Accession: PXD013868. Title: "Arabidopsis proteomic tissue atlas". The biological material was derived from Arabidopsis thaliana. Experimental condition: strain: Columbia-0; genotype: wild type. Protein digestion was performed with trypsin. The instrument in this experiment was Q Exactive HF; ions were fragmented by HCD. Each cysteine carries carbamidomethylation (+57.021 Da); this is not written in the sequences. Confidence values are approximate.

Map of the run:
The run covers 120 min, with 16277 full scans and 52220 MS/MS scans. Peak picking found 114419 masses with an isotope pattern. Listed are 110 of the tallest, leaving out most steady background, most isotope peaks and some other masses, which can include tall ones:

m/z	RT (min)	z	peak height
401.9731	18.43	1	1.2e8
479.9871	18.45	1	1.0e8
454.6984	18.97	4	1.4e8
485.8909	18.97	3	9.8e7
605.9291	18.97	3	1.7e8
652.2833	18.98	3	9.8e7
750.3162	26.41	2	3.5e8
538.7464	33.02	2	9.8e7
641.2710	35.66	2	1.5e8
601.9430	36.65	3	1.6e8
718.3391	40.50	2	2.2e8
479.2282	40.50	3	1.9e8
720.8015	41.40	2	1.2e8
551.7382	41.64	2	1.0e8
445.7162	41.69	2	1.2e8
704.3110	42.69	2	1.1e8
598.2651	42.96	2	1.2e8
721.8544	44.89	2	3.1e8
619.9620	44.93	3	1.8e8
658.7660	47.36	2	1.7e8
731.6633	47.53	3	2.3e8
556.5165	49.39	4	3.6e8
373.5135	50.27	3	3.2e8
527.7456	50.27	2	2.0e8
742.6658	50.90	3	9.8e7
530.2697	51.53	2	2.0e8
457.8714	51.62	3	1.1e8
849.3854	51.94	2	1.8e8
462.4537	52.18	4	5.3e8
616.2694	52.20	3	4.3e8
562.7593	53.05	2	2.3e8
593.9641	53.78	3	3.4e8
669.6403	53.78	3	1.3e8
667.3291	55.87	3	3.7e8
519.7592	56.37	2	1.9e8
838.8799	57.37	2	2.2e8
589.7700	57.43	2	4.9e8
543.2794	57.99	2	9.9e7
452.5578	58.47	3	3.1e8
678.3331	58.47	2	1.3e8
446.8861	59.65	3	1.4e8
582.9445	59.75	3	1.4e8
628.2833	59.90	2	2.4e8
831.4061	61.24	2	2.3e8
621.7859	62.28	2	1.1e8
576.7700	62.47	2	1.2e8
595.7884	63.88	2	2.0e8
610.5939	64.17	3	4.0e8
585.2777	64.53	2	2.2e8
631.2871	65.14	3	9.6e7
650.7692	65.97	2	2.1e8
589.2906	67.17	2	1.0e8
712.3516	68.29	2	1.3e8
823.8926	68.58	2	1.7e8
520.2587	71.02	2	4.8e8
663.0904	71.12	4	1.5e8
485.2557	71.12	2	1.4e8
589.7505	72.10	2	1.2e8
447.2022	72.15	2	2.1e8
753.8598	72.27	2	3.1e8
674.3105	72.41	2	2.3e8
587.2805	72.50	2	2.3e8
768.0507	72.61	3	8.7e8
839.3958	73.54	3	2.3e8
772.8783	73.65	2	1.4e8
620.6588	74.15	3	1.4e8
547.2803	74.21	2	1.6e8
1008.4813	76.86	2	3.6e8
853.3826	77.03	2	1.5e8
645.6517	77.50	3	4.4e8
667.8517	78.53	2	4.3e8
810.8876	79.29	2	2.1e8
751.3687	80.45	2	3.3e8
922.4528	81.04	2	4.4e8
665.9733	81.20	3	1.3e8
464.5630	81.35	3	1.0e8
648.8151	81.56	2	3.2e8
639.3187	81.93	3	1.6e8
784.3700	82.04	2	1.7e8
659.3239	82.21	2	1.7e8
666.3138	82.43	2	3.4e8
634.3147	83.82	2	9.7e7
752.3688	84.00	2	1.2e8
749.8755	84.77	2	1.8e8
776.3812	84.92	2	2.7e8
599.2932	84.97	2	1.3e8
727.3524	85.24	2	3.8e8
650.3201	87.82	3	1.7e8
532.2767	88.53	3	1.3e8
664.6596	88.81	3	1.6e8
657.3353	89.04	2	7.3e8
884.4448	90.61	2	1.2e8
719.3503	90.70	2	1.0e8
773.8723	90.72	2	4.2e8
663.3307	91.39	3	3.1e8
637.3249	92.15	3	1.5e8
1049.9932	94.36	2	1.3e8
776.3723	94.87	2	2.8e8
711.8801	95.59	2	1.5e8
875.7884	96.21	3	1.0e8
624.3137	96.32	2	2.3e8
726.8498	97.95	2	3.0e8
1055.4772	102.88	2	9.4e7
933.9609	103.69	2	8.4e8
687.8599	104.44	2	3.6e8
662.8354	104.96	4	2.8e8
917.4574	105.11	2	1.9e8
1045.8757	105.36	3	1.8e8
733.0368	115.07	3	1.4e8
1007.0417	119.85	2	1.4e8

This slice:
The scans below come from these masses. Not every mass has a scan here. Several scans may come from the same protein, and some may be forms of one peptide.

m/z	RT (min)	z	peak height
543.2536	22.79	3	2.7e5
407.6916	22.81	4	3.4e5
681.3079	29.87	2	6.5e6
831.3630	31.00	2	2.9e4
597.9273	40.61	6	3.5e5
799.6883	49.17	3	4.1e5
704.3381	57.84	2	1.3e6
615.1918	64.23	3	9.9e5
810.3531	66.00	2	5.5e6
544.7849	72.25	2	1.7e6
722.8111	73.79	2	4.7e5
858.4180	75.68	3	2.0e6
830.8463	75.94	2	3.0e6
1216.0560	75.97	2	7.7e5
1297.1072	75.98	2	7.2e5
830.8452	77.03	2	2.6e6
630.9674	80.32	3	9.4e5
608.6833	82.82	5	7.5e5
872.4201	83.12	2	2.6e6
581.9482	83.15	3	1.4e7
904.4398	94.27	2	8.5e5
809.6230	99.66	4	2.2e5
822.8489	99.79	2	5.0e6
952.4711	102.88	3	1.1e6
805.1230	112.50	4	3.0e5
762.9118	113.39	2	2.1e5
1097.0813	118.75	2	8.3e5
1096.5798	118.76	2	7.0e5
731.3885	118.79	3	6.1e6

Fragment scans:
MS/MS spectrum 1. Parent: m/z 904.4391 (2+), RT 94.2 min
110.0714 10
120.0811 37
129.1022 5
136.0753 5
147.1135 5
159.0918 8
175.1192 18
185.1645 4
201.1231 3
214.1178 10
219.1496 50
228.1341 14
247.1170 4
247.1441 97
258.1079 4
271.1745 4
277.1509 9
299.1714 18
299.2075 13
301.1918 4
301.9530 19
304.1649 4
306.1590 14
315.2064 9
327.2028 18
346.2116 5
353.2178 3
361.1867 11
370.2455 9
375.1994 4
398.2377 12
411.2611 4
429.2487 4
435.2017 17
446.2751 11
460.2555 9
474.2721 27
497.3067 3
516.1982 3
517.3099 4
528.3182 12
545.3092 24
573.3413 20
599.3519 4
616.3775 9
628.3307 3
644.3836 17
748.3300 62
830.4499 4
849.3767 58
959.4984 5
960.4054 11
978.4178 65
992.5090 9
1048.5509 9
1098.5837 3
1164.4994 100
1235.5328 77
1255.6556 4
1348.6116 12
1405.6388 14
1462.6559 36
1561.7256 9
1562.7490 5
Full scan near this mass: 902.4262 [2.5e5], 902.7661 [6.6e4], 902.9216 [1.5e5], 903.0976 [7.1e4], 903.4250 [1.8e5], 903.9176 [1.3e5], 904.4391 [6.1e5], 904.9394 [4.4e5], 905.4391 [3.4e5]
Plausible peptides: {"VFVGGLAWETPTDEMR": "99%"}
Protein: F3F9.20 (Q9M9E6)
Matched peaks: 175.1192 [y1] | 306.1590 [y2] | 435.2017 [y3] | 748.3300 [y6] | 849.3767 [y7] | 978.4178 [y8] | 1164.4994 [y9] | 1235.5328 [y10] | 1348.6116 [y11] | 1405.6388 [y12] | 1462.6559 [y13] | 1561.7256 [y14] | 247.1441 [b2] | 346.2116 [b3] | 460.2555 [b5] | 573.3413 [b6] | 830.4499 [b8] | 959.4984 [b9] | 960.4054 [y8-H2O] | 219.1496 [a2] | 214.1178 [int VGG] | 228.1341 [int GGL] | 299.1714 [int GGLA] | 304.1649 [int FVG] | 327.2028 [int VGGL] | 361.1867 [int FVGG] | 120.0811 [F immonium] | 159.0918 [W immonium]

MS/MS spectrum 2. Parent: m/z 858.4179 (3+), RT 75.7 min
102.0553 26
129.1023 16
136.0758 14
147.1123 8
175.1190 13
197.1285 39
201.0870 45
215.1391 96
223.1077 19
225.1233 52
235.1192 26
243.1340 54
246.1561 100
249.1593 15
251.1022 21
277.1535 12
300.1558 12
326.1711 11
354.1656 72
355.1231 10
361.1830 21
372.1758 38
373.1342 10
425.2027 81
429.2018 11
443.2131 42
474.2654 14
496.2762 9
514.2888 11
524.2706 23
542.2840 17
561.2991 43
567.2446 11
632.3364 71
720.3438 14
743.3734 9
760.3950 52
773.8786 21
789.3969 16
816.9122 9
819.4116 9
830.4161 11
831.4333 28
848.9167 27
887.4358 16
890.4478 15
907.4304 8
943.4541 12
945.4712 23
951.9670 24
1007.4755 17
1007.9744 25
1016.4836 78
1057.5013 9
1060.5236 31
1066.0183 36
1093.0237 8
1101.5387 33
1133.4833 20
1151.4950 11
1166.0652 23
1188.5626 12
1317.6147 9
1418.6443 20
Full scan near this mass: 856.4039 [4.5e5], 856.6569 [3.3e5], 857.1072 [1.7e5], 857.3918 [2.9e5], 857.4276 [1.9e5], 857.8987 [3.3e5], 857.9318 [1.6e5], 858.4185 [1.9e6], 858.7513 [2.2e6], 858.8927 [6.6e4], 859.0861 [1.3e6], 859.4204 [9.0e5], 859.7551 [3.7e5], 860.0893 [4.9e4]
Plausible peptides: {"ELEAVEENLKTEQDNAQASLDAR": "99%"}
Protein: Uncharacterized protein (AXX17_At5g15450, A0A178UCG8)
Matched peaks: 175.1190 [y1] | 246.1561 [y2] | 361.1830 [y3] | 474.2654 [y4] | 561.2991 [y5] | 632.3364 [y6] | 760.3950 [y7] | 831.4333 [y8] | 945.4712 [y9] | 1188.5626 [y11] | 1317.6147 [y12] | 1418.6443 [y13] | 773.8786 [y14^2+] | 830.4161 [y15^2+] | 887.4358 [y16^2+] | 951.9670 [y17^2+] | 1016.4836 [y18^2+] | 1066.0183 [y19^2+] | 1101.5387 [y20^2+] | 1166.0652 [y21^2+] | 243.1340 [b2] | 372.1758 [b3] | 443.2131 [b4] | 542.2840 [b5] | 907.4304 [b16^2+] | 743.3734 [y7-NH3] | 943.4541 [y17-NH3^2+] | 1007.4755 [y18-H2O^2+] | 1007.9744 [y18-NH3^2+] | 1057.5013 [y19-NH3^2+] | 1093.0237 [y20-NH3^2+] | 225.1233 [b2-H2O] | 354.1656 [b3-H2O] | 425.2027 [b4-H2O] | 524.2706 [b5-H2O] | 102.0553 [a1] | 215.1391 [a2] | 514.2888 [a5] | 201.0870 [int EA] | 300.1558 [int EAV] | 355.1231 [int EEN-H2O] | 373.1342 [int EEN]

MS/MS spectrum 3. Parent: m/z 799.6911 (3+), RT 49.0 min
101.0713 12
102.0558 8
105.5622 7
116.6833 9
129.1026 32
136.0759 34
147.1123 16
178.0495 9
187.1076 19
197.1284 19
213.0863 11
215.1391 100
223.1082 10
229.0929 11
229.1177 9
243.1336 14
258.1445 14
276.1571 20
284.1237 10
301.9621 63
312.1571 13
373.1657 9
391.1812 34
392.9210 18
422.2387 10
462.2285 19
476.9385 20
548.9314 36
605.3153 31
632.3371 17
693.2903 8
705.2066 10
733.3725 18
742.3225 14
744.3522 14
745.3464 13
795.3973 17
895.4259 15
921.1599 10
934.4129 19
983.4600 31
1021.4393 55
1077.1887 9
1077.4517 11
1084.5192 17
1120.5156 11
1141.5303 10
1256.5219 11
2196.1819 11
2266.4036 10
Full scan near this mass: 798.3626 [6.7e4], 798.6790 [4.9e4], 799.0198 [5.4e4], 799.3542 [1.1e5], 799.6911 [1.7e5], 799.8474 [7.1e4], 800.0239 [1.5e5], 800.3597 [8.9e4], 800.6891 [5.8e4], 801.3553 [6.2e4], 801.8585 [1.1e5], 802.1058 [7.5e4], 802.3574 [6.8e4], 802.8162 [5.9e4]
Plausible peptides: {"EISVDHGSSNNN[Deamidated]GTSYQTLDEK picked at isotope +1": "55%", "EISVDHGSSN[Deamidated]NNGTSYQTLDEK picked at isotope +1": "15%", "EISVDHGSSNN[Deamidated]NGTSYQTLDEK picked at isotope +1": "15%"}
Protein: Probable receptor-like protein kinase At3g17420 (At3g17420, Q9LRP3)
Matched peaks, taking the likeliest candidate: 147.1123 [y1] | 276.1571 [y2] | 391.1812 [y3] | 605.3153 [y5] | 733.3725 [y6] | 983.4600 [y8] | 1084.5192 [y9] | 1141.5303 [y10] | 1077.4517 [y20^2+] | 243.1336 [b2] | 129.1026 [y1-H2O] | 258.1445 [y2-H2O] | 373.1657 [y3-H2O] | 312.1571 [b3-H2O] | 102.0558 [a1] | 215.1391 [a2] | 187.1076 [int SV] | 229.0929 [int NN] | 229.1177 [int LD] | 101.0713 [Q immonium] | 136.0759 [Y immonium]

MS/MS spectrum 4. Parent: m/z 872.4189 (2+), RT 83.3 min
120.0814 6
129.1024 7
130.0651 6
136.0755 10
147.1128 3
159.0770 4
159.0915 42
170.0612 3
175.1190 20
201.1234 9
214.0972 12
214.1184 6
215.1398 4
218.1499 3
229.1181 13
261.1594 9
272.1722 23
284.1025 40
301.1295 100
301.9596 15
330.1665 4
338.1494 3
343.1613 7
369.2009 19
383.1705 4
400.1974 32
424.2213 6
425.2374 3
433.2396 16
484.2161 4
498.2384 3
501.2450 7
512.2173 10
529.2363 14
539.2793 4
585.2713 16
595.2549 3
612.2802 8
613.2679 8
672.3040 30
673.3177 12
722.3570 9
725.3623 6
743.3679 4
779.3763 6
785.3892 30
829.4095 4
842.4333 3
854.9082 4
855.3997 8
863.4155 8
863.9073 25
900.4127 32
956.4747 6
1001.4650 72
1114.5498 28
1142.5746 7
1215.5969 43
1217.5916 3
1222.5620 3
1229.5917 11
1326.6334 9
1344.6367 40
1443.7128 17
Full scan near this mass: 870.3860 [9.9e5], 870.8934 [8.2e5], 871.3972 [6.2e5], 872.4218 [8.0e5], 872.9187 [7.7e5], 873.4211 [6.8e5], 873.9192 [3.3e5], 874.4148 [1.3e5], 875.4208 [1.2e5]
Plausible peptides: {"WNVETLTDLSSEGHR": "99%"}
Protein: Stearoyl-[acyl-carrier-protein] 9-desaturase 5, chloroplastic (S-ACP-DES5, Q9M879)
Matched peaks: 175.1190 [y1] | 369.2009 [y3] | 498.2384 [y4] | 585.2713 [y5] | 672.3040 [y6] | 785.3892 [y7] | 900.4127 [y8] | 1001.4650 [y9] | 1114.5498 [y10] | 1215.5969 [y11] | 1344.6367 [y12] | 1443.7128 [y13] | 722.3570 [y13^2+] | 779.3763 [y14^2+] | 301.1295 [b2] | 400.1974 [b3] | 529.2363 [b4] | 743.3679 [b6] | 1326.6334 [y12-H2O] | 284.1025 [b2-NH3] | 383.1705 [b3-NH3] | 512.2173 [b4-NH3] | 612.2802 [b5-H2O] | 613.2679 [b5-NH3] | 725.3623 [b6-H2O] | 501.2450 [a4] | 863.4155 [prec-H2O^2+] | 863.9073 [prec-NH3^2+] | 201.1234 [int LS] | 214.1184 [int NV] | 215.1398 [int TL] | 229.1181 [int VE] | 330.1665 [int VET] | 343.1613 [int NVE] | 159.0915 [W immonium]

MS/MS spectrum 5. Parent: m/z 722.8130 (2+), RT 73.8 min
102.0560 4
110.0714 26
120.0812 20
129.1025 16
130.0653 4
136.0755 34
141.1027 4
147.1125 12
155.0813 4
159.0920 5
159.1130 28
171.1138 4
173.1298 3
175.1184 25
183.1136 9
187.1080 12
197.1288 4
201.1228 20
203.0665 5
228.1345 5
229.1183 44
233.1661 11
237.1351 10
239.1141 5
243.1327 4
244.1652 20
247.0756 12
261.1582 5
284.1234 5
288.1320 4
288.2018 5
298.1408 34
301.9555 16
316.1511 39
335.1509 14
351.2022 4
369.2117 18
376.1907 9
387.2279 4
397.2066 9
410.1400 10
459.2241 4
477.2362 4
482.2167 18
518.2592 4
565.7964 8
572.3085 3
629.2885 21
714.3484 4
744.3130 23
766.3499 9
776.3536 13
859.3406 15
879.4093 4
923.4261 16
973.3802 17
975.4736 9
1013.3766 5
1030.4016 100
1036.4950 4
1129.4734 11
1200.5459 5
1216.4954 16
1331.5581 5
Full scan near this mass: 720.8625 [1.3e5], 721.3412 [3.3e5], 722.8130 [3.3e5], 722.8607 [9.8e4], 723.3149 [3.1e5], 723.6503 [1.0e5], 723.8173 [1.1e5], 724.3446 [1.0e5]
Plausible peptides: {"LDSVGNDDFFCR": "99%"}
Protein: Chromatin remodeling protein SHL (SHL, Q9FEN9)
Matched peaks: 175.1184 [y1] | 335.1509 [y2] | 482.2167 [y3] | 629.2885 [y4] | 744.3130 [y5] | 859.3406 [y6] | 973.3802 [y7] | 1030.4016 [y8] | 1129.4734 [y9] | 1216.4954 [y10] | 1331.5581 [y11] | 229.1183 [b2] | 316.1511 [b3] | 1013.3766 [y8-NH3] | 298.1408 [b3-H2O] | 397.2066 [b4-H2O] | 201.1228 [a2] | 159.1130 [int SV-CO] | 187.1080 [int SV] | 203.0665 [int DS] | 120.0812 [F immonium]

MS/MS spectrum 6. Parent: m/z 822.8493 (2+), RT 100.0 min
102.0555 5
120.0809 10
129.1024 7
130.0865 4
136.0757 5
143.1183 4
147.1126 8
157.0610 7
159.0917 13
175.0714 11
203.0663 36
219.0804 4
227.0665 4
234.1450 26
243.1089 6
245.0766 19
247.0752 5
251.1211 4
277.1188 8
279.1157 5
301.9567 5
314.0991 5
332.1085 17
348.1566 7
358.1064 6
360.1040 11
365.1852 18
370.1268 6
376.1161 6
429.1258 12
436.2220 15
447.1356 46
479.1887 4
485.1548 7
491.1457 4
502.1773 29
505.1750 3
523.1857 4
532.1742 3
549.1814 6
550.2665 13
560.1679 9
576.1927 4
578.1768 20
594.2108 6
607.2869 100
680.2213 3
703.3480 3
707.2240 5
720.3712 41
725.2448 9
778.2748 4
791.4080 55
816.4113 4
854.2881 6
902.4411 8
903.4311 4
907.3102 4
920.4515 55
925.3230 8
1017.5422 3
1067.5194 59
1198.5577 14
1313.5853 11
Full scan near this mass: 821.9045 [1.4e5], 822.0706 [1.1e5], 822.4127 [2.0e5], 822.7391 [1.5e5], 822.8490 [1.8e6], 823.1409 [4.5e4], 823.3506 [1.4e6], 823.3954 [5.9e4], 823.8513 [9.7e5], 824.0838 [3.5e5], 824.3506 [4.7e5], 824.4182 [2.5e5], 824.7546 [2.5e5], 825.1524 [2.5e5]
Plausible peptides: {"SDEDMFEAIGNAMSK": "99%"}
Protein: Probable alpha,alpha-trehalose-phosphate synthase [UDP-forming] 7 (TPS7, Q9LMI0)
Matched peaks: 147.1126 [y1] | 234.1450 [y2] | 365.1852 [y3] | 436.2220 [y4] | 550.2665 [y5] | 607.2869 [y6] | 720.3712 [y7] | 791.4080 [y8] | 920.4515 [y9] | 1067.5194 [y10] | 1198.5577 [y11] | 1313.5853 [y12] | 203.0663 [b2] | 332.1085 [b3] | 447.1356 [b4] | 578.1768 [b5] | 725.2448 [b6] | 854.2881 [b7] | 925.3230 [b8] | 129.1024 [y1-H2O] | 130.0865 [y1-NH3] | 348.1566 [y3-NH3] | 703.3480 [y7-NH3] | 902.4411 [y9-H2O] | 903.4311 [y9-NH3] | 314.0991 [b3-H2O] | 429.1258 [b4-H2O] | 560.1679 [b5-H2O] | 907.3102 [b8-H2O] | 175.0714 [a2] | 219.0804 [int MS] | 227.0665 [int DE-H2O] | 243.1089 [int GNA] | 245.0766 [int DE] | 247.0752 [int DM] | 251.1211 [int MF-CO] | 277.1188 [int FE] | 279.1157 [int MF] | 358.1064 [int EDM-H2O] | 360.1040 [int DED] | 376.1161 [int EDM] | 491.1457 [int DEDM] | 523.1857 [int EDMF] | 102.0555 [E immonium] | 120.0809 [F immonium]

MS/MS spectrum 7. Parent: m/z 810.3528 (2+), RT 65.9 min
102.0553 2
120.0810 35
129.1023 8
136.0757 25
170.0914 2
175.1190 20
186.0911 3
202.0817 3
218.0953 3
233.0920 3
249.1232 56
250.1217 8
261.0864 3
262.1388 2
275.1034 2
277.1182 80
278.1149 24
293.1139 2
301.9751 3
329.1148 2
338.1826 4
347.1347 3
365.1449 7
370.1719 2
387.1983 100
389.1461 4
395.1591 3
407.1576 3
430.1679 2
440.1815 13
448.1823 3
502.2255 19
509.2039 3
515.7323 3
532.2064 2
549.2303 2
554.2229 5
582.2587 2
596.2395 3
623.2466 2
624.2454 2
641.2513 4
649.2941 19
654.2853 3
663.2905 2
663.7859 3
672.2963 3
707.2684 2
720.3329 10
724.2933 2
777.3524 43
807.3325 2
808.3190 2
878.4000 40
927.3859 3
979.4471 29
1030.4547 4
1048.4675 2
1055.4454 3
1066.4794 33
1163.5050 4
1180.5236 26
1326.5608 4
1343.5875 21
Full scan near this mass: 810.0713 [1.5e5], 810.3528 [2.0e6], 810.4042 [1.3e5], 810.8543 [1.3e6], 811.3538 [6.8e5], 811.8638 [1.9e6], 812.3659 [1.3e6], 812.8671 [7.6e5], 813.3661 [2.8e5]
Plausible peptides: {"FEYNSTTGAFDPDR": "99%"}
Protein: Chromatin remodeling protein SHL (SHL, Q9FEN9)
Matched peaks: 175.1190 [y1] | 387.1983 [y3] | 502.2255 [y4] | 649.2941 [y5] | 720.3329 [y6] | 777.3524 [y7] | 878.4000 [y8] | 979.4471 [y9] | 1066.4794 [y10] | 1180.5236 [y11] | 1343.5875 [y12] | 672.2963 [y12^2+] | 277.1182 [b2] | 440.1815 [b3] | 554.2229 [b4] | 641.2513 [b5] | 370.1719 [y3-NH3] | 1048.4675 [y10-H2O] | 1163.5050 [y11-NH3] | 1326.5608 [y12-NH3] | 663.2905 [y12-H2O^2+] | 663.7859 [y12-NH3^2+] | 623.2466 [b5-H2O] | 724.2933 [b6-H2O] | 249.1232 [a2] | 202.0817 [int NS] | 275.1034 [int EY-H2O] | 278.1149 [int YN] | 293.1139 [int EY] | 347.1347 [int YNS-H2O] | 365.1449 [int YNS] | 389.1461 [int EYN-H2O] | 407.1576 [int EYN] | 102.0553 [E immonium] | 120.0810 [F immonium] | 136.0757 [Y immonium]

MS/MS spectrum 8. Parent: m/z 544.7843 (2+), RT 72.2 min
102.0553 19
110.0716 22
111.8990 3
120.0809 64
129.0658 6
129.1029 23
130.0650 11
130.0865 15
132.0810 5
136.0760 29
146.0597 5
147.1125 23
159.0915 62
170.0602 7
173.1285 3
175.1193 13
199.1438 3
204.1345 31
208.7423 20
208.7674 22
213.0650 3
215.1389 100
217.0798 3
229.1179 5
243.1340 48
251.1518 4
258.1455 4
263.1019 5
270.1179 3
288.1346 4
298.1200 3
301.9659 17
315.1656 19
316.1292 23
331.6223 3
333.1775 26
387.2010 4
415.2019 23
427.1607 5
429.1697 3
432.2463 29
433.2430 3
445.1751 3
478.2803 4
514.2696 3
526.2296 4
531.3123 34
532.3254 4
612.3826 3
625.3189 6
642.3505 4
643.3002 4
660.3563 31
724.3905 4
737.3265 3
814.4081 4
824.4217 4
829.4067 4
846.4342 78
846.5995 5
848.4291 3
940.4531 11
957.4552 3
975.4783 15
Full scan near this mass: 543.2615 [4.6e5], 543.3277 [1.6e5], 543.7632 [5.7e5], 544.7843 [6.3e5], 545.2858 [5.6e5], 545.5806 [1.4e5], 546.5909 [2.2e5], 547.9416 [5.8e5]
Plausible peptides: {"LEWEVVEGK": "99%"}
Protein: Exocyst subunit Exo70 family protein (At3g14090, A0A384KCC1)
Matched peaks: 147.1125 [y1] | 204.1345 [y2] | 333.1775 [y3] | 432.2463 [y4] | 531.3123 [y5] | 660.3563 [y6] | 846.4342 [y7] | 975.4783 [y8] | 243.1340 [b2] | 129.1029 [y1-H2O] | 130.0865 [y1-NH3] | 315.1656 [y3-H2O] | 642.3505 [y6-H2O] | 829.4067 [y7-NH3] | 215.1389 [a2] | 199.1438 [int VV] | 229.1179 [int EV] | 288.1346 [int EW-CO] | 298.1200 [int EW-H2O] | 316.1292 [int EW] | 427.1607 [int EWE-H2O] | 445.1751 [int EWE] | 514.2696 [int WEVV] | 102.0553 [E immonium] | 159.0915 [W immonium]

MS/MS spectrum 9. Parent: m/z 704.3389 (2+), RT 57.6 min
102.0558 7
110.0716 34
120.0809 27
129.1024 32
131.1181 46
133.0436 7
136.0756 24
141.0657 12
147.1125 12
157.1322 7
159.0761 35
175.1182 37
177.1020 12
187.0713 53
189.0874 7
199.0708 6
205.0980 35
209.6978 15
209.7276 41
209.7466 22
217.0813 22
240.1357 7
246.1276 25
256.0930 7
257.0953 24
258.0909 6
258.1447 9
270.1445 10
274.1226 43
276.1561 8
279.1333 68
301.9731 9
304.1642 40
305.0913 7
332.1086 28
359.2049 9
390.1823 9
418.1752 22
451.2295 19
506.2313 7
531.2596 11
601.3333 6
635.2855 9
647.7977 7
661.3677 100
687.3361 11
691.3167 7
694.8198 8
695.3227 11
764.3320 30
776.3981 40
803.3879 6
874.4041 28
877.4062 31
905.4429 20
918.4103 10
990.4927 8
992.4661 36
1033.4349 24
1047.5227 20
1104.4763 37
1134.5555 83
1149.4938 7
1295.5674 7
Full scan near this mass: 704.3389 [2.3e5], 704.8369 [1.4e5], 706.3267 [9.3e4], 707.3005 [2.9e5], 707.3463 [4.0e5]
Plausible peptides: {"ICSGLIEEETEK": "99%"}
Protein: Methylesterase 18 (MES18, Q9LVL9)
Matched peaks: 147.1125 [y1] | 276.1561 [y2] | 635.2855 [y5] | 764.3320 [y6] | 877.4062 [y7] | 990.4927 [y8] | 1047.5227 [y9] | 1134.5555 [y10] | 647.7977 [y11^2+] | 274.1226 [b2] | 418.1752 [b4] | 531.2596 [b5] | 129.1024 [y1-H2O] | 258.1447 [y2-H2O] | 246.1276 [a2] | 390.1823 [a4] | 305.0913 [int CSG] | 102.0558 [E immonium] | 133.0436 [C(cam) immonium]

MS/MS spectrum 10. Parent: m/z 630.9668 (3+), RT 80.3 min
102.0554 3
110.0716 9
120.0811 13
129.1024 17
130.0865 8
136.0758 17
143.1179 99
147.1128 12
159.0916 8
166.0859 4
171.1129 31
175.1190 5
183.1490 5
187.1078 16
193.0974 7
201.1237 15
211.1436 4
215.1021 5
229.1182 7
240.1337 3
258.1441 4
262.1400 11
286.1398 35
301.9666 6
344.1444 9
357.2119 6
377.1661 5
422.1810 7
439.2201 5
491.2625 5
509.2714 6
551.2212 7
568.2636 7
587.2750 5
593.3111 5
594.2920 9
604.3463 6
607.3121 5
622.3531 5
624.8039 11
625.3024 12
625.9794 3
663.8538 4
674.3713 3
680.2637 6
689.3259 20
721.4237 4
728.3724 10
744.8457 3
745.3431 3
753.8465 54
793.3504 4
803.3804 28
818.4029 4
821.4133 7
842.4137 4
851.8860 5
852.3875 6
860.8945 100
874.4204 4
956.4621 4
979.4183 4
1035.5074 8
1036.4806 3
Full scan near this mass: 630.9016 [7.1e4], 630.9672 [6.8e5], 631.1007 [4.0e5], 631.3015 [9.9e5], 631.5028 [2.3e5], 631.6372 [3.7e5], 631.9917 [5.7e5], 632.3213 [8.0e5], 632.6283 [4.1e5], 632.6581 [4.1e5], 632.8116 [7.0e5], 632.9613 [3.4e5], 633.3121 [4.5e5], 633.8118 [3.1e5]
Plausible peptides: {"GIDVEEIRGEIEESCR": "99%"}
Protein: Probable alpha,alpha-trehalose-phosphate synthase [UDP-forming] 7 (TPS7, Q9LMI0)
Matched peaks: 175.1190 [y1] | 422.1810 [y3] | 551.2212 [y4] | 680.2637 [y5] | 793.3504 [y6] | 979.4183 [y8] | 568.2636 [y9^2+] | 624.8039 [y10^2+] | 689.3259 [y11^2+] | 753.8465 [y12^2+] | 803.3804 [y13^2+] | 860.8945 [y14^2+] | 171.1129 [b2] | 286.1398 [b3] | 744.8457 [y12-H2O^2+] | 851.8860 [y14-H2O^2+] | 852.3875 [y14-NH3^2+] | 143.1179 [a2] | 258.1441 [a3] | 187.1078 [int DV-CO] | 201.1237 [int ID-CO] | 215.1021 [int DV] | 229.1182 [int ID] | 344.1444 [int DVE] | 102.0554 [E immonium] | 625.3024 [y10^2+ isotope] | 745.3431 [y12-H2O^2+ isotope]

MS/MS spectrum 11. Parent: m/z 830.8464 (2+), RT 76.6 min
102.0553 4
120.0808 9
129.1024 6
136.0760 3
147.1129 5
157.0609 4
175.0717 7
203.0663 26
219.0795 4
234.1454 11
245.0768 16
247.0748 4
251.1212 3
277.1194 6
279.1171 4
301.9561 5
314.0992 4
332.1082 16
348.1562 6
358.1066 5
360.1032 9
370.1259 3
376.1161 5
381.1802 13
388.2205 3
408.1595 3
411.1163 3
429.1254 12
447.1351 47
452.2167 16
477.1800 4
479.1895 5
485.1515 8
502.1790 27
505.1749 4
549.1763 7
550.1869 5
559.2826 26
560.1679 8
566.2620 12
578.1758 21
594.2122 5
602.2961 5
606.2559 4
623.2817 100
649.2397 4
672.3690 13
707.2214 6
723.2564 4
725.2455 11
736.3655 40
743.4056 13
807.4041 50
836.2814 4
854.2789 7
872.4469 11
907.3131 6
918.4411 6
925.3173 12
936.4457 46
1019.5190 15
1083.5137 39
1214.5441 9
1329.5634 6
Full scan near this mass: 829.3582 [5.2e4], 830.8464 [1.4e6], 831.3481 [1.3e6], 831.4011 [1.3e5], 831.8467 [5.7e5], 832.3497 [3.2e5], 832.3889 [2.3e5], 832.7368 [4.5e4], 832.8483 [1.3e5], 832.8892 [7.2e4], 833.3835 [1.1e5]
Against scan 6, this peptide measures about 15.99 Da heavier. The peaks in common include that scan's b3, b4, b5, b6, b7, b8, y1 and y2. Shifted by that mass: scan 6's y3 to 381.1802, y4 to 452.2167, y5 to 566.2620, y6 to 623.2817, y7 to 736.3655.
Plausible peptides: {"SDEDMFEAIGNAM[Oxidation]SK": "99%"}
Protein: Probable alpha,alpha-trehalose-phosphate synthase [UDP-forming] 7 (TPS7, Q9LMI0)
Matched peaks: 147.1129 [y1] | 234.1454 [y2] | 381.1802 [y3] | 452.2167 [y4] | 566.2620 [y5] | 623.2817 [y6] | 736.3655 [y7] | 807.4041 [y8] | 936.4457 [y9] | 1083.5137 [y10] | 1214.5441 [y11] | 203.0663 [b2] | 332.1082 [b3] | 447.1351 [b4] | 578.1758 [b5] | 725.2455 [b6] | 854.2789 [b7] | 925.3173 [b8] | 129.1024 [y1-H2O] | 388.2205 [y4-CH4SO] | 559.2826 [y6-CH4SO] | 606.2559 [y6-NH3] | 672.3690 [y7-CH4SO] | 743.4056 [y8-CH4SO] | 872.4469 [y9-CH4SO] | 918.4411 [y9-H2O] | 1019.5190 [y10-CH4SO] | 314.0992 [b3-H2O] | 429.1254 [b4-H2O] | 560.1679 [b5-H2O] | 836.2814 [b7-H2O] | 907.3131 [b8-H2O] | 175.0717 [a2] | 219.0795 [int AM[Oxidation]] | 245.0768 [int DE] | 247.0748 [int DM] | 251.1212 [int MF-CO] | 277.1194 [int FE] | 279.1171 [int MF] | 348.1562 [int FEA] | 358.1066 [int EDM-H2O] | 360.1032 [int DED] | 376.1161 [int EDM] | 408.1595 [int MFE] | 102.0553 [E immonium] | 120.0808 [F immonium]

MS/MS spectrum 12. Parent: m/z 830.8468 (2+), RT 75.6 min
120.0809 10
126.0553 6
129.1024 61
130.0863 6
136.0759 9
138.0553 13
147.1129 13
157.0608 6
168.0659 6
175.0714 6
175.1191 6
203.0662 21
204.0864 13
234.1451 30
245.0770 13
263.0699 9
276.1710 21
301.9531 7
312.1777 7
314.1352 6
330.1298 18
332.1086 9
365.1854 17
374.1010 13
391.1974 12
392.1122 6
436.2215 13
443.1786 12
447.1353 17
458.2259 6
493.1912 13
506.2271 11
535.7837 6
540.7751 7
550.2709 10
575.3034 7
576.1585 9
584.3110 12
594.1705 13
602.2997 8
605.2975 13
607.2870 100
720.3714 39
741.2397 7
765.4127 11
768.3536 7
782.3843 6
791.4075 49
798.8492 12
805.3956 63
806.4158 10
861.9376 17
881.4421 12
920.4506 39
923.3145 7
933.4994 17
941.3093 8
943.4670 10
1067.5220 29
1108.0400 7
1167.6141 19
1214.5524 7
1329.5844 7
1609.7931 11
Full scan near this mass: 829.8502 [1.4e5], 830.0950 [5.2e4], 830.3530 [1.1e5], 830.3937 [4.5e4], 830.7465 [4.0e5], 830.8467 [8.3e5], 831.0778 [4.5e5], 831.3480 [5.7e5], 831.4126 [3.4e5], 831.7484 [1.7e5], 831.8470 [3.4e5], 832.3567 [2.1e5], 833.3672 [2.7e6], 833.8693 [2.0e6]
Same precursor as scan 11. A modification may sit on another residue here, which would move the fragments between the two sites. Recurring here: scan 11's b2, b3, b4, y1, y2 and y11.
Plausible peptides: {"SDEDM[Oxidation]FEAIGNAMSK": "99%"}
Protein: Probable alpha,alpha-trehalose-phosphate synthase [UDP-forming] 7 (TPS7, Q9LMI0)
Matched peaks: 147.1129 [y1] | 234.1451 [y2] | 365.1854 [y3] | 436.2215 [y4] | 550.2709 [y5] | 607.2870 [y6] | 720.3714 [y7] | 791.4075 [y8] | 920.4506 [y9] | 1067.5220 [y10] | 1214.5524 [y11] | 1329.5844 [y12] | 203.0662 [b2] | 332.1086 [b3] | 447.1353 [b4] | 594.1705 [b5] | 741.2397 [b6] | 129.1024 [y1-H2O] | 130.0863 [y1-NH3] | 576.1585 [b5-H2O] | 923.3145 [b8-H2O] | 175.0714 [a2] | 798.8492 [prec-CH4SO^2+] | 245.0770 [int DE] | 263.0699 [int DM[Oxidation]] | 374.1010 [int EDM[Oxidation]-H2O] | 392.1122 [int EDM[Oxidation]] | 120.0809 [F immonium]
Probable second peptide in the scan: FKDDVYLPTDEPHGSIEATLSR [z=3] - 175.1191 [y1] | 276.1710 [b2] | 391.1974 [b3] | 506.2271 [b4] | 605.2975 [b5] | 768.3536 [b6] | 881.4421 [b7] | 933.4994 [y9] | 1167.6141 [y11]

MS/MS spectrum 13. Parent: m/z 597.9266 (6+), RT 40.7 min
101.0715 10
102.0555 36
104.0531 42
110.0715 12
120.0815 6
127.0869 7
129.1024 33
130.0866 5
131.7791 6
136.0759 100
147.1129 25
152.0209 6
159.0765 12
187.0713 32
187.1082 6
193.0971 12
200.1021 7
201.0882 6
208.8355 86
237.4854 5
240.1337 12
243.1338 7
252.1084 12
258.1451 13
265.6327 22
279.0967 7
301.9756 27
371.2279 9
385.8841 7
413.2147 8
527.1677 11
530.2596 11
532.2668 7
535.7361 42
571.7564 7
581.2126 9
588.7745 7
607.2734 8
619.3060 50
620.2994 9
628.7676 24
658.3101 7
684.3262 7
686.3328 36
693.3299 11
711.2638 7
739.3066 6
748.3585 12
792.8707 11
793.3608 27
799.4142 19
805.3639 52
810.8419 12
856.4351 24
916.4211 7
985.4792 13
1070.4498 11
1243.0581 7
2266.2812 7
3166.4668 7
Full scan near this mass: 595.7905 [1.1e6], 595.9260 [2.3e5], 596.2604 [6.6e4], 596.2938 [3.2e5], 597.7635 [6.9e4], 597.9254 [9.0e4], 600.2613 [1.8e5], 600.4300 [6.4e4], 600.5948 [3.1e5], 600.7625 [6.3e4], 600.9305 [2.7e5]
Plausible peptides: {"EKLPGHHDQSGQAQAM[Oxidation]GGMGSGYDGGGYGGEHHEK": "45%", "EKLPGHHDQSGQAQAMGGM[Oxidation]GSGYDGGGYGGEHHEK": "40%"}
Protein: Uncharacterized protein (C24_LOCUS26798, A0A5S9YHI1)
Matched peaks, taking the likeliest candidate: 147.1129 [y1] | 413.2147 [y3] | 793.3608 [y7] | 1070.4498 [y10] | 535.7361 [y10^2+] | 258.1451 [b2] | 371.2279 [b3] | 799.4142 [b7] | 693.3299 [b13^2+] | 792.8707 [b15^2+] | 129.1024 [y1-H2O] | 130.0866 [y1-NH3] | 532.2668 [y4-H2O] | 240.1337 [b2-H2O] | 684.3262 [b13-H2O^2+] | 748.3585 [b14-H2O^2+] | 102.0555 [a1] | 101.0715 [Q immonium] | 104.0531 [M immonium] | 110.0715 [H immonium] | 136.0759 [Y immonium]

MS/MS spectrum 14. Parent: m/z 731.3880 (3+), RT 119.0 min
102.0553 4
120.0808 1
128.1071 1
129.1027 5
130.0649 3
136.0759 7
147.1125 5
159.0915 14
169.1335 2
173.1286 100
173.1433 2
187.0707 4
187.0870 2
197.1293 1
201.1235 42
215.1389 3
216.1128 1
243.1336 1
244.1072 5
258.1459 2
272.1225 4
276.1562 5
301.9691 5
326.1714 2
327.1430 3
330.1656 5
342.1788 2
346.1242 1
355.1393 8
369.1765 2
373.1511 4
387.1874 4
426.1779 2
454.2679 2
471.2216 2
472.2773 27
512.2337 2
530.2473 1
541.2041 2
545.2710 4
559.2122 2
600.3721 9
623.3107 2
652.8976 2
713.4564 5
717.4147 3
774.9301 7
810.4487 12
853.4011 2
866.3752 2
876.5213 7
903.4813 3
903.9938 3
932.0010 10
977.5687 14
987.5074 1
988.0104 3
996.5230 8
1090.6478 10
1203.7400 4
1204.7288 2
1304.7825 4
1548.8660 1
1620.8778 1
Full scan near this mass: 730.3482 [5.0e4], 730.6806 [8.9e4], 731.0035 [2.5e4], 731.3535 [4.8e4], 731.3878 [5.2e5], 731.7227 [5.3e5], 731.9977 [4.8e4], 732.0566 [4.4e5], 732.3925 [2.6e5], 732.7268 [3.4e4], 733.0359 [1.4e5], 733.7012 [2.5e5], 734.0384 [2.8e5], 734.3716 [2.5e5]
Plausible peptides: {"SLEGWADETLLTYLKPVEK": "99%"}
Protein: Stearoyl-[acyl-carrier-protein] 9-desaturase 5, chloroplastic (S-ACP-DES5, Q9M879)
Matched peaks: 147.1125 [y1] | 276.1562 [y2] | 472.2773 [y4] | 600.3721 [y5] | 713.4564 [y6] | 876.5213 [y7] | 977.5687 [y8] | 1090.6478 [y9] | 1203.7400 [y10] | 1304.7825 [y11] | 652.8976 [y11^2+] | 717.4147 [y12^2+] | 1548.8660 [y13] | 774.9301 [y13^2+] | 810.4487 [y14^2+] | 903.4813 [y15^2+] | 932.0010 [y16^2+] | 996.5230 [y17^2+] | 201.1235 [b2] | 330.1656 [b3] | 387.1874 [b4] | 129.1027 [y1-H2O] | 258.1459 [y2-H2O] | 454.2679 [y4-H2O] | 987.5074 [y17-H2O^2+] | 988.0104 [y17-NH3^2+] | 369.1765 [b4-H2O] | 173.1286 [a2] | 169.1335 [int PV-CO] | 187.0707 [int EG] | 197.1293 [int PV] | 215.1389 [int TL] | 216.1128 [int GW-CO] | 243.1336 [int LE] | 244.1072 [int GW] | 326.1714 [int PVE] | 346.1242 [int DET] | 355.1393 [int EGW-H2O] | 373.1511 [int EGW] | 102.0553 [E immonium] | 136.0759 [Y immonium] | 159.0915 [W immonium]

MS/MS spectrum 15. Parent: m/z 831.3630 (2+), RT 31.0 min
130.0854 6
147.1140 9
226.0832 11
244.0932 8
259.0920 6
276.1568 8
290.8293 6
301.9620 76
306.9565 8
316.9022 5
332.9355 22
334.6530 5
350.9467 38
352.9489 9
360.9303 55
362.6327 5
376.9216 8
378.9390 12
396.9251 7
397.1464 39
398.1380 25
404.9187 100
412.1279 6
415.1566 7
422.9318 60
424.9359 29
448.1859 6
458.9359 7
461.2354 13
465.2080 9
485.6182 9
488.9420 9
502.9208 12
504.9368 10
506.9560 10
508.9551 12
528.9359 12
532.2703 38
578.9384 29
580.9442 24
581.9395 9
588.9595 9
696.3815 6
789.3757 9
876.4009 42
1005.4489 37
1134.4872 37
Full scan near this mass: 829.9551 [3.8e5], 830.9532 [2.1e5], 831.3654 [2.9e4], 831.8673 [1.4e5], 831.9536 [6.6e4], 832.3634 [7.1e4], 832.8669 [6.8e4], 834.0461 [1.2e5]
Plausible peptides: {"ENNGLEESQEAGQEK": "99%"}
Protein: Expressed protein (At2g25670, Q9SL96)
Matched peaks: 147.1140 [y1] | 276.1568 [y2] | 461.2354 [y4] | 532.2703 [y5] | 789.3757 [y7] | 876.4009 [y8] | 1005.4489 [y9] | 1134.4872 [y10] | 244.0932 [b2] | 415.1566 [b4] | 130.0854 [y1-NH3] | 226.0832 [b2-H2O] | 397.1464 [b4-H2O] | 398.1380 [b4-NH3]

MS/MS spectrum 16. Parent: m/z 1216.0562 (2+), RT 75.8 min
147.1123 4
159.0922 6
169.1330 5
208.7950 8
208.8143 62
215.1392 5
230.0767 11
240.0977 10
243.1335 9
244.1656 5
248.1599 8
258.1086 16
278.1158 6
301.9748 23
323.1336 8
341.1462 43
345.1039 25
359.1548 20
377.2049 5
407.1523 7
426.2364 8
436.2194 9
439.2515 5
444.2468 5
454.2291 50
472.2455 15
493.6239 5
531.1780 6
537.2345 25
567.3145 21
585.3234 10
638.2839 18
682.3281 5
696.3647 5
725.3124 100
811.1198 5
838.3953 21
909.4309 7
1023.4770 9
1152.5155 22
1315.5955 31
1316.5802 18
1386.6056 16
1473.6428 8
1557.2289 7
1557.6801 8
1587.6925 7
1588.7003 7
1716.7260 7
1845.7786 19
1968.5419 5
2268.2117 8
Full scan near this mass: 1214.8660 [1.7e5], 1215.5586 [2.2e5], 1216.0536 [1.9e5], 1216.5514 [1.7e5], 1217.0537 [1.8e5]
Plausible peptides: {"EQTLLEENSAYENAISTCETK picked at isotope +1": "99%"}
Protein: Uncharacterized protein (AXX17_At5g15450, A0A178UCG8)
Matched peaks: 147.1123 [y1] | 248.1599 [y2] | 377.2049 [y3] | 537.2345 [y4] | 638.2839 [y5] | 725.3124 [y6] | 838.3953 [y7] | 909.4309 [y8] | 1023.4770 [y9] | 1152.5155 [y10] | 1315.5955 [y11] | 1386.6056 [y12] | 1473.6428 [y13] | 1587.6925 [y14] | 1716.7260 [y15] | 1845.7786 [y16] | 258.1086 [b2] | 359.1548 [b3] | 472.2455 [b4] | 585.3234 [b5] | 240.0977 [b2-H2O] | 341.1462 [b3-H2O] | 454.2291 [b4-H2O] | 567.3145 [b5-H2O] | 696.3647 [b6-H2O] | 444.2468 [a4] | 215.1392 [int TL] | 243.1335 [int LE] | 407.1523 [int YEN] | 1588.7003 [y14 isotope]

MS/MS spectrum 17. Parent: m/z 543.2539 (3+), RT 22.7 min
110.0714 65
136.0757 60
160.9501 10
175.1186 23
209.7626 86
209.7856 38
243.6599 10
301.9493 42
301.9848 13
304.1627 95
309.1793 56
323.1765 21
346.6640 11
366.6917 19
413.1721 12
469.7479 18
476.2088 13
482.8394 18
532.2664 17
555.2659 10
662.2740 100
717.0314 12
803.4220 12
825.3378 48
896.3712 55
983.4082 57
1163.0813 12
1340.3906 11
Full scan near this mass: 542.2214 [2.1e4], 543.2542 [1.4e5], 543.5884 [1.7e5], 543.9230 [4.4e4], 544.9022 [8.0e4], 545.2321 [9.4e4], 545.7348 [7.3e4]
Plausible peptides: {"HKEHISAYGEGN[Deamidated]ER": "99%"}
Protein: Glutamine synthetase cytosolic isozyme 1-2 (GLN1-2, Q8LCE1) (or a close relative)
Matched peaks: 175.1186 [y1] | 304.1627 [y2] | 476.2088 [y4] | 662.2740 [y6] | 825.3378 [y7] | 413.1721 [y7^2+] | 896.3712 [y8] | 983.4082 [y9] | 532.2664 [b4] | 323.1765 [b5^2+] | 366.6917 [b6^2+] | 803.4220 [b7] | 110.0714 [H immonium] | 136.0757 [Y immonium]

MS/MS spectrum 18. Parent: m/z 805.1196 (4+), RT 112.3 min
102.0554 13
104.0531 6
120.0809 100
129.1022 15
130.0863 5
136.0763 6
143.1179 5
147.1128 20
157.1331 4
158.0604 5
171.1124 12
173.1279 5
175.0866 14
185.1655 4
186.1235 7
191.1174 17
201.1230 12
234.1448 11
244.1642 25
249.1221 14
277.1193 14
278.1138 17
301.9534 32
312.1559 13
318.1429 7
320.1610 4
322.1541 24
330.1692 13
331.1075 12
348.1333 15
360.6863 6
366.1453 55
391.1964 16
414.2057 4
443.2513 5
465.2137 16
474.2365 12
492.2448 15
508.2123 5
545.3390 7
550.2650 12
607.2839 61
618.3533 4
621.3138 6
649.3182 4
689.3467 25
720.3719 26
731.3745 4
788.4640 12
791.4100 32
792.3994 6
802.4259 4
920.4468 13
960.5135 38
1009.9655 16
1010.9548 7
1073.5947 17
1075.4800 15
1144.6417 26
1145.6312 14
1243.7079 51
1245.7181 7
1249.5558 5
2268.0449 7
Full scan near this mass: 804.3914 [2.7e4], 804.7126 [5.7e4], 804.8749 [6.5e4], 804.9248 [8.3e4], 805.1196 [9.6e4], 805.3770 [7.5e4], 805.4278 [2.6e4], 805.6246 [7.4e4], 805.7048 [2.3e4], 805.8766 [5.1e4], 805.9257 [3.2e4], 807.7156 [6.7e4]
Plausible peptides: {"GKPVDFVLCIGDDRSDEDMFEAIGNAMSK picked at isotope +1": "90%"}
Protein: Probable alpha,alpha-trehalose-phosphate synthase [UDP-forming] 7 (TPS7, Q9LMI0)
Matched peaks: 147.1128 [y1] | 234.1448 [y2] | 550.2650 [y5] | 607.2839 [y6] | 720.3719 [y7] | 360.6863 [y7^2+] | 791.4100 [y8] | 920.4468 [y9] | 186.1235 [b2] | 1009.9655 [b18^2+] | 1075.4800 [b19^2+] | 129.1022 [y1-H2O] | 130.0863 [y1-NH3] | 312.1559 [int PVD] | 102.0554 [E immonium] | 104.0531 [M immonium] | 120.0809 [F immonium]

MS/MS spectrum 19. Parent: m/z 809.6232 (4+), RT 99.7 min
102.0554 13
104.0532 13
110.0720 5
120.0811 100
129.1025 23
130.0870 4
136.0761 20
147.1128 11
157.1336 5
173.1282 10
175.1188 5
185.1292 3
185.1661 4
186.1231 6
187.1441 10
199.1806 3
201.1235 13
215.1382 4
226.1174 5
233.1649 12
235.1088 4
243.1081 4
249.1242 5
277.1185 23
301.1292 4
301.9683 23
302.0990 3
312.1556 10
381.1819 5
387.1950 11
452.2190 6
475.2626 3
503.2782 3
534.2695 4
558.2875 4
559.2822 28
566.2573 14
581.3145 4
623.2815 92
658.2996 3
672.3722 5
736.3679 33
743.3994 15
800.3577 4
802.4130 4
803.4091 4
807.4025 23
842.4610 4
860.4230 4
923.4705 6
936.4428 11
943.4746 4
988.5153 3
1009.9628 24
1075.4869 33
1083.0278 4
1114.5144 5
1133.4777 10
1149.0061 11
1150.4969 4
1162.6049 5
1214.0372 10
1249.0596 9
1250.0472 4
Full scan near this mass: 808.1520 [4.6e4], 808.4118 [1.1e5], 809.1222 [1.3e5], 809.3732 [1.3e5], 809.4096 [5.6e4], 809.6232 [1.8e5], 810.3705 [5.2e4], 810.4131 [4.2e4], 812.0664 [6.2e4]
Plausible peptides: {"GKPVDFVLCIGDDRSDEDMFEAIGNAM[Oxidation]SK picked at isotope +3": "90%"}
Protein: Probable alpha,alpha-trehalose-phosphate synthase [UDP-forming] 7 (TPS7, Q9LMI0)
Matched peaks: 147.1128 [y1] | 381.1819 [y3] | 452.2190 [y4] | 566.2573 [y5] | 623.2815 [y6] | 736.3679 [y7] | 807.4025 [y8] | 936.4428 [y9] | 186.1231 [b2] | 743.3994 [b7] | 1009.9628 [b18^2+] | 1075.4869 [b19^2+] | 1149.0061 [b20^2+] | 1249.0596 [b22^2+] | 129.1025 [y1-H2O] | 130.0870 [y1-NH3] | 559.2822 [y6-CH4SO] | 672.3722 [y7-CH4SO] | 157.1336 [int AI-CO] | 185.1292 [int AI] | 243.1081 [int GNA] | 249.1242 [int FE-CO] | 277.1185 [int FE] | 312.1556 [int PVD] | 102.0554 [E immonium] | 104.0532 [M immonium] | 120.0811 [F immonium]

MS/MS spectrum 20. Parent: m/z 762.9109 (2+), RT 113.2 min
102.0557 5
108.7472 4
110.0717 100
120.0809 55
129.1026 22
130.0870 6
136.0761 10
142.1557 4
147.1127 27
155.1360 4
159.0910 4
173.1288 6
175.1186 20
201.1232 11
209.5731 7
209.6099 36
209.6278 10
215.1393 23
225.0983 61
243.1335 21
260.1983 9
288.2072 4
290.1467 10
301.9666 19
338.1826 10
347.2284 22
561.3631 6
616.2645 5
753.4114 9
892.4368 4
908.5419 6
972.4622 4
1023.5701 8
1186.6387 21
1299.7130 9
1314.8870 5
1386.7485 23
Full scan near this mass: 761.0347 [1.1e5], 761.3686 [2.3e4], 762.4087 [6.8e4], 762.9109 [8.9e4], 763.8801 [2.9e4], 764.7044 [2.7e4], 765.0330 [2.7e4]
Plausible peptides: {"HSLYDFLSTLSIK picked at isotope +1": "99%"}
Protein: Sister chromatid cohesion protein PDS5 homolog A (PDS5A, B6EUB3)
Matched peaks: 147.1127 [y1] | 260.1983 [y2] | 347.2284 [y3] | 561.3631 [y5] | 908.5419 [y8] | 1023.5701 [y9] | 1186.6387 [y10] | 1299.7130 [y11] | 1386.7485 [y12] | 225.0983 [b2] | 338.1826 [b3] | 616.2645 [b5] | 129.1026 [y1-H2O] | 130.0870 [y1-NH3] | 753.4114 [prec-H2O^2+] | 173.1288 [int SL-CO] | 201.1232 [int SL] | 215.1393 [int TL] | 110.0717 [H immonium] | 120.0809 [F immonium] | 136.0761 [Y immonium]

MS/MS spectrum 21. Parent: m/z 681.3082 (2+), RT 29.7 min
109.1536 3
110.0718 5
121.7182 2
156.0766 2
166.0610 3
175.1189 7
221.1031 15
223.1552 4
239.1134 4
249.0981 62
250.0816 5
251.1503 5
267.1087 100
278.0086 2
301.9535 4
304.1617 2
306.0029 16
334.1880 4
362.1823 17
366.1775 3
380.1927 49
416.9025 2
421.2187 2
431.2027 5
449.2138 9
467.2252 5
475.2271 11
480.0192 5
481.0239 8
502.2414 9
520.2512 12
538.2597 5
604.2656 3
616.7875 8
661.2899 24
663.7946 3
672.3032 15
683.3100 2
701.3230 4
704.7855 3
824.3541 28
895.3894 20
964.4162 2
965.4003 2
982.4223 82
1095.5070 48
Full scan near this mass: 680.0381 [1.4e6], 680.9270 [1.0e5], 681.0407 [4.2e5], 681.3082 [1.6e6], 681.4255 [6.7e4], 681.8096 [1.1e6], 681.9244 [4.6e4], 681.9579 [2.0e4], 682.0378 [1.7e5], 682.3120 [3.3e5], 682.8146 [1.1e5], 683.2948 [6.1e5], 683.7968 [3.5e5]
Plausible peptides: {"EHISAYGEGNER": "99%"}
Protein: Glutamine synthetase cytosolic isozyme 1-2 (GLN1-2, Q8LCE1) (or a close relative)
Matched peaks: 175.1189 [y1] | 304.1617 [y2] | 475.2271 [y4] | 604.2656 [y5] | 661.2899 [y6] | 824.3541 [y7] | 895.3894 [y8] | 982.4223 [y9] | 1095.5070 [y10] | 616.7875 [y11^2+] | 267.1087 [b2] | 380.1927 [b3] | 467.2252 [b4] | 538.2597 [b5] | 701.3230 [b6] | 964.4162 [y9-H2O] | 965.4003 [y9-NH3] | 249.0981 [b2-H2O] | 362.1823 [b3-H2O] | 449.2138 [b4-H2O] | 520.2512 [b5-H2O] | 683.3100 [b6-H2O] | 239.1134 [a2] | 672.3032 [prec-H2O^2+] | 223.1552 [int HI-CO] | 251.1503 [int HI] | 110.0718 [H immonium]

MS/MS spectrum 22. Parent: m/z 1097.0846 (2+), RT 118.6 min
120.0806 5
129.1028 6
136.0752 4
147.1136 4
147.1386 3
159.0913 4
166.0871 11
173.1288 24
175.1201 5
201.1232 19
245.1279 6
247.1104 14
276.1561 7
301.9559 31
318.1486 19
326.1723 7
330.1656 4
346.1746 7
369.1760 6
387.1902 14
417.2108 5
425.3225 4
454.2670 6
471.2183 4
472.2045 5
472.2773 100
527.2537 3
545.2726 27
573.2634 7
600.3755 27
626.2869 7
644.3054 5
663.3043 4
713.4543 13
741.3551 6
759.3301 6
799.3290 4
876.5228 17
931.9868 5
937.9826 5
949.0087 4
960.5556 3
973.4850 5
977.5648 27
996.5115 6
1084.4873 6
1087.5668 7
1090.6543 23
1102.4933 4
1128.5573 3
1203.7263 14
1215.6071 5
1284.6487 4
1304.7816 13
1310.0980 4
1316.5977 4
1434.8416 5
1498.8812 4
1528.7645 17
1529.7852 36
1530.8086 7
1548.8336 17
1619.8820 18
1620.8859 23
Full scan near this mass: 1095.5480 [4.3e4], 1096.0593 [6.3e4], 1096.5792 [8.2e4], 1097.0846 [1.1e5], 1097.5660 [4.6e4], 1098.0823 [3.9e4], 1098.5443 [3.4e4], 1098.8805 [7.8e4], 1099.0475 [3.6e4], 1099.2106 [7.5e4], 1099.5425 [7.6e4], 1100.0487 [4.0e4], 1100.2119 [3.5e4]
Plausible peptides: {"SLEGWADETLLTYLKPVEK picked at isotope +1": "99%"}
Protein: Stearoyl-[acyl-carrier-protein] 9-desaturase 5, chloroplastic (S-ACP-DES5, Q9M879)
Matched peaks: 147.1136 [y1] | 276.1561 [y2] | 472.2773 [y4] | 600.3755 [y5] | 713.4543 [y6] | 876.5228 [y7] | 977.5648 [y8] | 1090.6543 [y9] | 1203.7263 [y10] | 1304.7816 [y11] | 1548.8336 [y13] | 1619.8820 [y14] | 931.9868 [y16^2+] | 996.5115 [y17^2+] | 201.1232 [b2] | 330.1656 [b3] | 387.1902 [b4] | 573.2634 [b5] | 644.3054 [b6] | 759.3301 [b7] | 1102.4933 [b10] | 1215.6071 [b11] | 129.1028 [y1-H2O] | 454.2670 [y4-H2O] | 960.5556 [y8-NH3] | 369.1760 [b4-H2O] | 626.2869 [b6-H2O] | 1084.4873 [b10-H2O] | 173.1288 [a2] | 545.2726 [a5] | 1087.5668 [prec-H2O^2+] | 326.1723 [int PVE] | 136.0752 [Y immonium] | 159.0913 [W immonium] | 1620.8859 [y14 isotope]

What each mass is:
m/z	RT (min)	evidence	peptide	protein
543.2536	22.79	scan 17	HKEHISAYGEGN[Deamidated]ER	GLN1-2 (or a close relative)
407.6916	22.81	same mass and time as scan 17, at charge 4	HKEHISAYGEGN[Deamidated]ER	GLN1-2 (or a close relative)
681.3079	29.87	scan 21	EHISAYGEGNER	GLN1-2 (or a close relative)
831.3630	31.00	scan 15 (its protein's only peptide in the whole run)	ENNGLEESQEAGQEK	Expressed protein (Q9SL96) (rests on one peptide)
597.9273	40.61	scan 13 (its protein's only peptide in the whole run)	EKLPGHHDQSGQAQAM[Oxidation]GGMGSGYDGGGYGGEHHEK (site uncertain)	Uncharacterized protein (A0A5S9YHI1) (rests on one peptide)
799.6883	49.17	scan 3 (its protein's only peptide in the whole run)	EISVDHGSSNNN[Deamidated]GTSYQTLDEK picked at isotope +1 (uncertain)	At3g17420 (rests on one peptide)
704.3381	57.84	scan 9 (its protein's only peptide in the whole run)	ICSGLIEEETEK	MES18 (rests on one peptide)
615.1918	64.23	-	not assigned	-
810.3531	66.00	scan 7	FEYNSTTGAFDPDR	SHL
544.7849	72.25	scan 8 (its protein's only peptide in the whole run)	LEWEVVEGK	Exocyst subunit Exo70 family protein (A0A384KCC1) (rests on one peptide)
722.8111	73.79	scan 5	LDSVGNDDFFCR	SHL
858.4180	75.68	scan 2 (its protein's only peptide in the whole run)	ELEAVEENLKTEQDNAQASLDAR	Uncharacterized protein (A0A178UCG8) (rests on one peptide)
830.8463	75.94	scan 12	SDEDM[Oxidation]FEAIGNAMSK	TPS7
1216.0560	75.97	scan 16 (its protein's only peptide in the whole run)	EQTLLEENSAYENAISTCETK picked at isotope +1	Uncharacterized protein (A0A178UCG8) (rests on one peptide)
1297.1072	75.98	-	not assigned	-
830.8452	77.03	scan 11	SDEDMFEAIGNAM[Oxidation]SK	TPS7
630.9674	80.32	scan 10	GIDVEEIRGEIEESCR	TPS7
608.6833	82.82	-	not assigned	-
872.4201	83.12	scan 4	WNVETLTDLSSEGHR	S-ACP-DES5
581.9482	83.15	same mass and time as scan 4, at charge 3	WNVETLTDLSSEGHR	S-ACP-DES5
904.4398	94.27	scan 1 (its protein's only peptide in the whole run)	VFVGGLAWETPTDEMR	F3F9.20 (Q9M9E6) (rests on one peptide)
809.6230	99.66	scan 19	GKPVDFVLCIGDDRSDEDMFEAIGNAM[Oxidation]SK picked at isotope +3	TPS7
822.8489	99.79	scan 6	SDEDMFEAIGNAMSK	TPS7
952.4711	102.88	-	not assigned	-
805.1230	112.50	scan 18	GKPVDFVLCIGDDRSDEDMFEAIGNAMSK picked at isotope +1	TPS7
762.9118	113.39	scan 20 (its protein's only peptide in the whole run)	HSLYDFLSTLSIK picked at isotope +1	PDS5A (rests on one peptide)
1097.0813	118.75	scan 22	SLEGWADETLLTYLKPVEK picked at isotope +1	S-ACP-DES5
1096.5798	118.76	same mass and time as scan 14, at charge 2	SLEGWADETLLTYLKPVEK	S-ACP-DES5
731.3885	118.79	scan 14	SLEGWADETLLTYLKPVEK	S-ACP-DES5

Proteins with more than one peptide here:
- Scans 2 and 16: 2 peptides of Uncharacterized protein (AXX17_At5g15450, A0A178UCG8). These scans cover residues 100-120 and 137-159 of its 348 residues.
- Scans 4, 14 and 22: 2 peptides of Stearoyl-[acyl-carrier-protein] 9-desaturase 5, chloroplastic (S-ACP-DES5, Q9M879). These scans cover residues 74-92 and 340-354 of its 396 residues.
- Scans 5 and 7: 2 peptides of Chromatin remodeling protein SHL (SHL, Q9FEN9). These scans cover residues 112-137 of its 228 residues.
- Scans 6, 10, 11, 12, 18 and 19: 3 peptides of Probable alpha,alpha-trehalose-phosphate synthase [UDP-forming] 7 (TPS7, Q9LMI0). These scans cover residues 381-396 and 767-795 of its 851 residues.
- Scans 17 and 21: 2 peptides of Glutamine synthetase cytosolic isozyme 1-2 (GLN1-2, Q8LCE1). These scans cover residues 277-290 of its 356 residues. Each could also come from a close relative.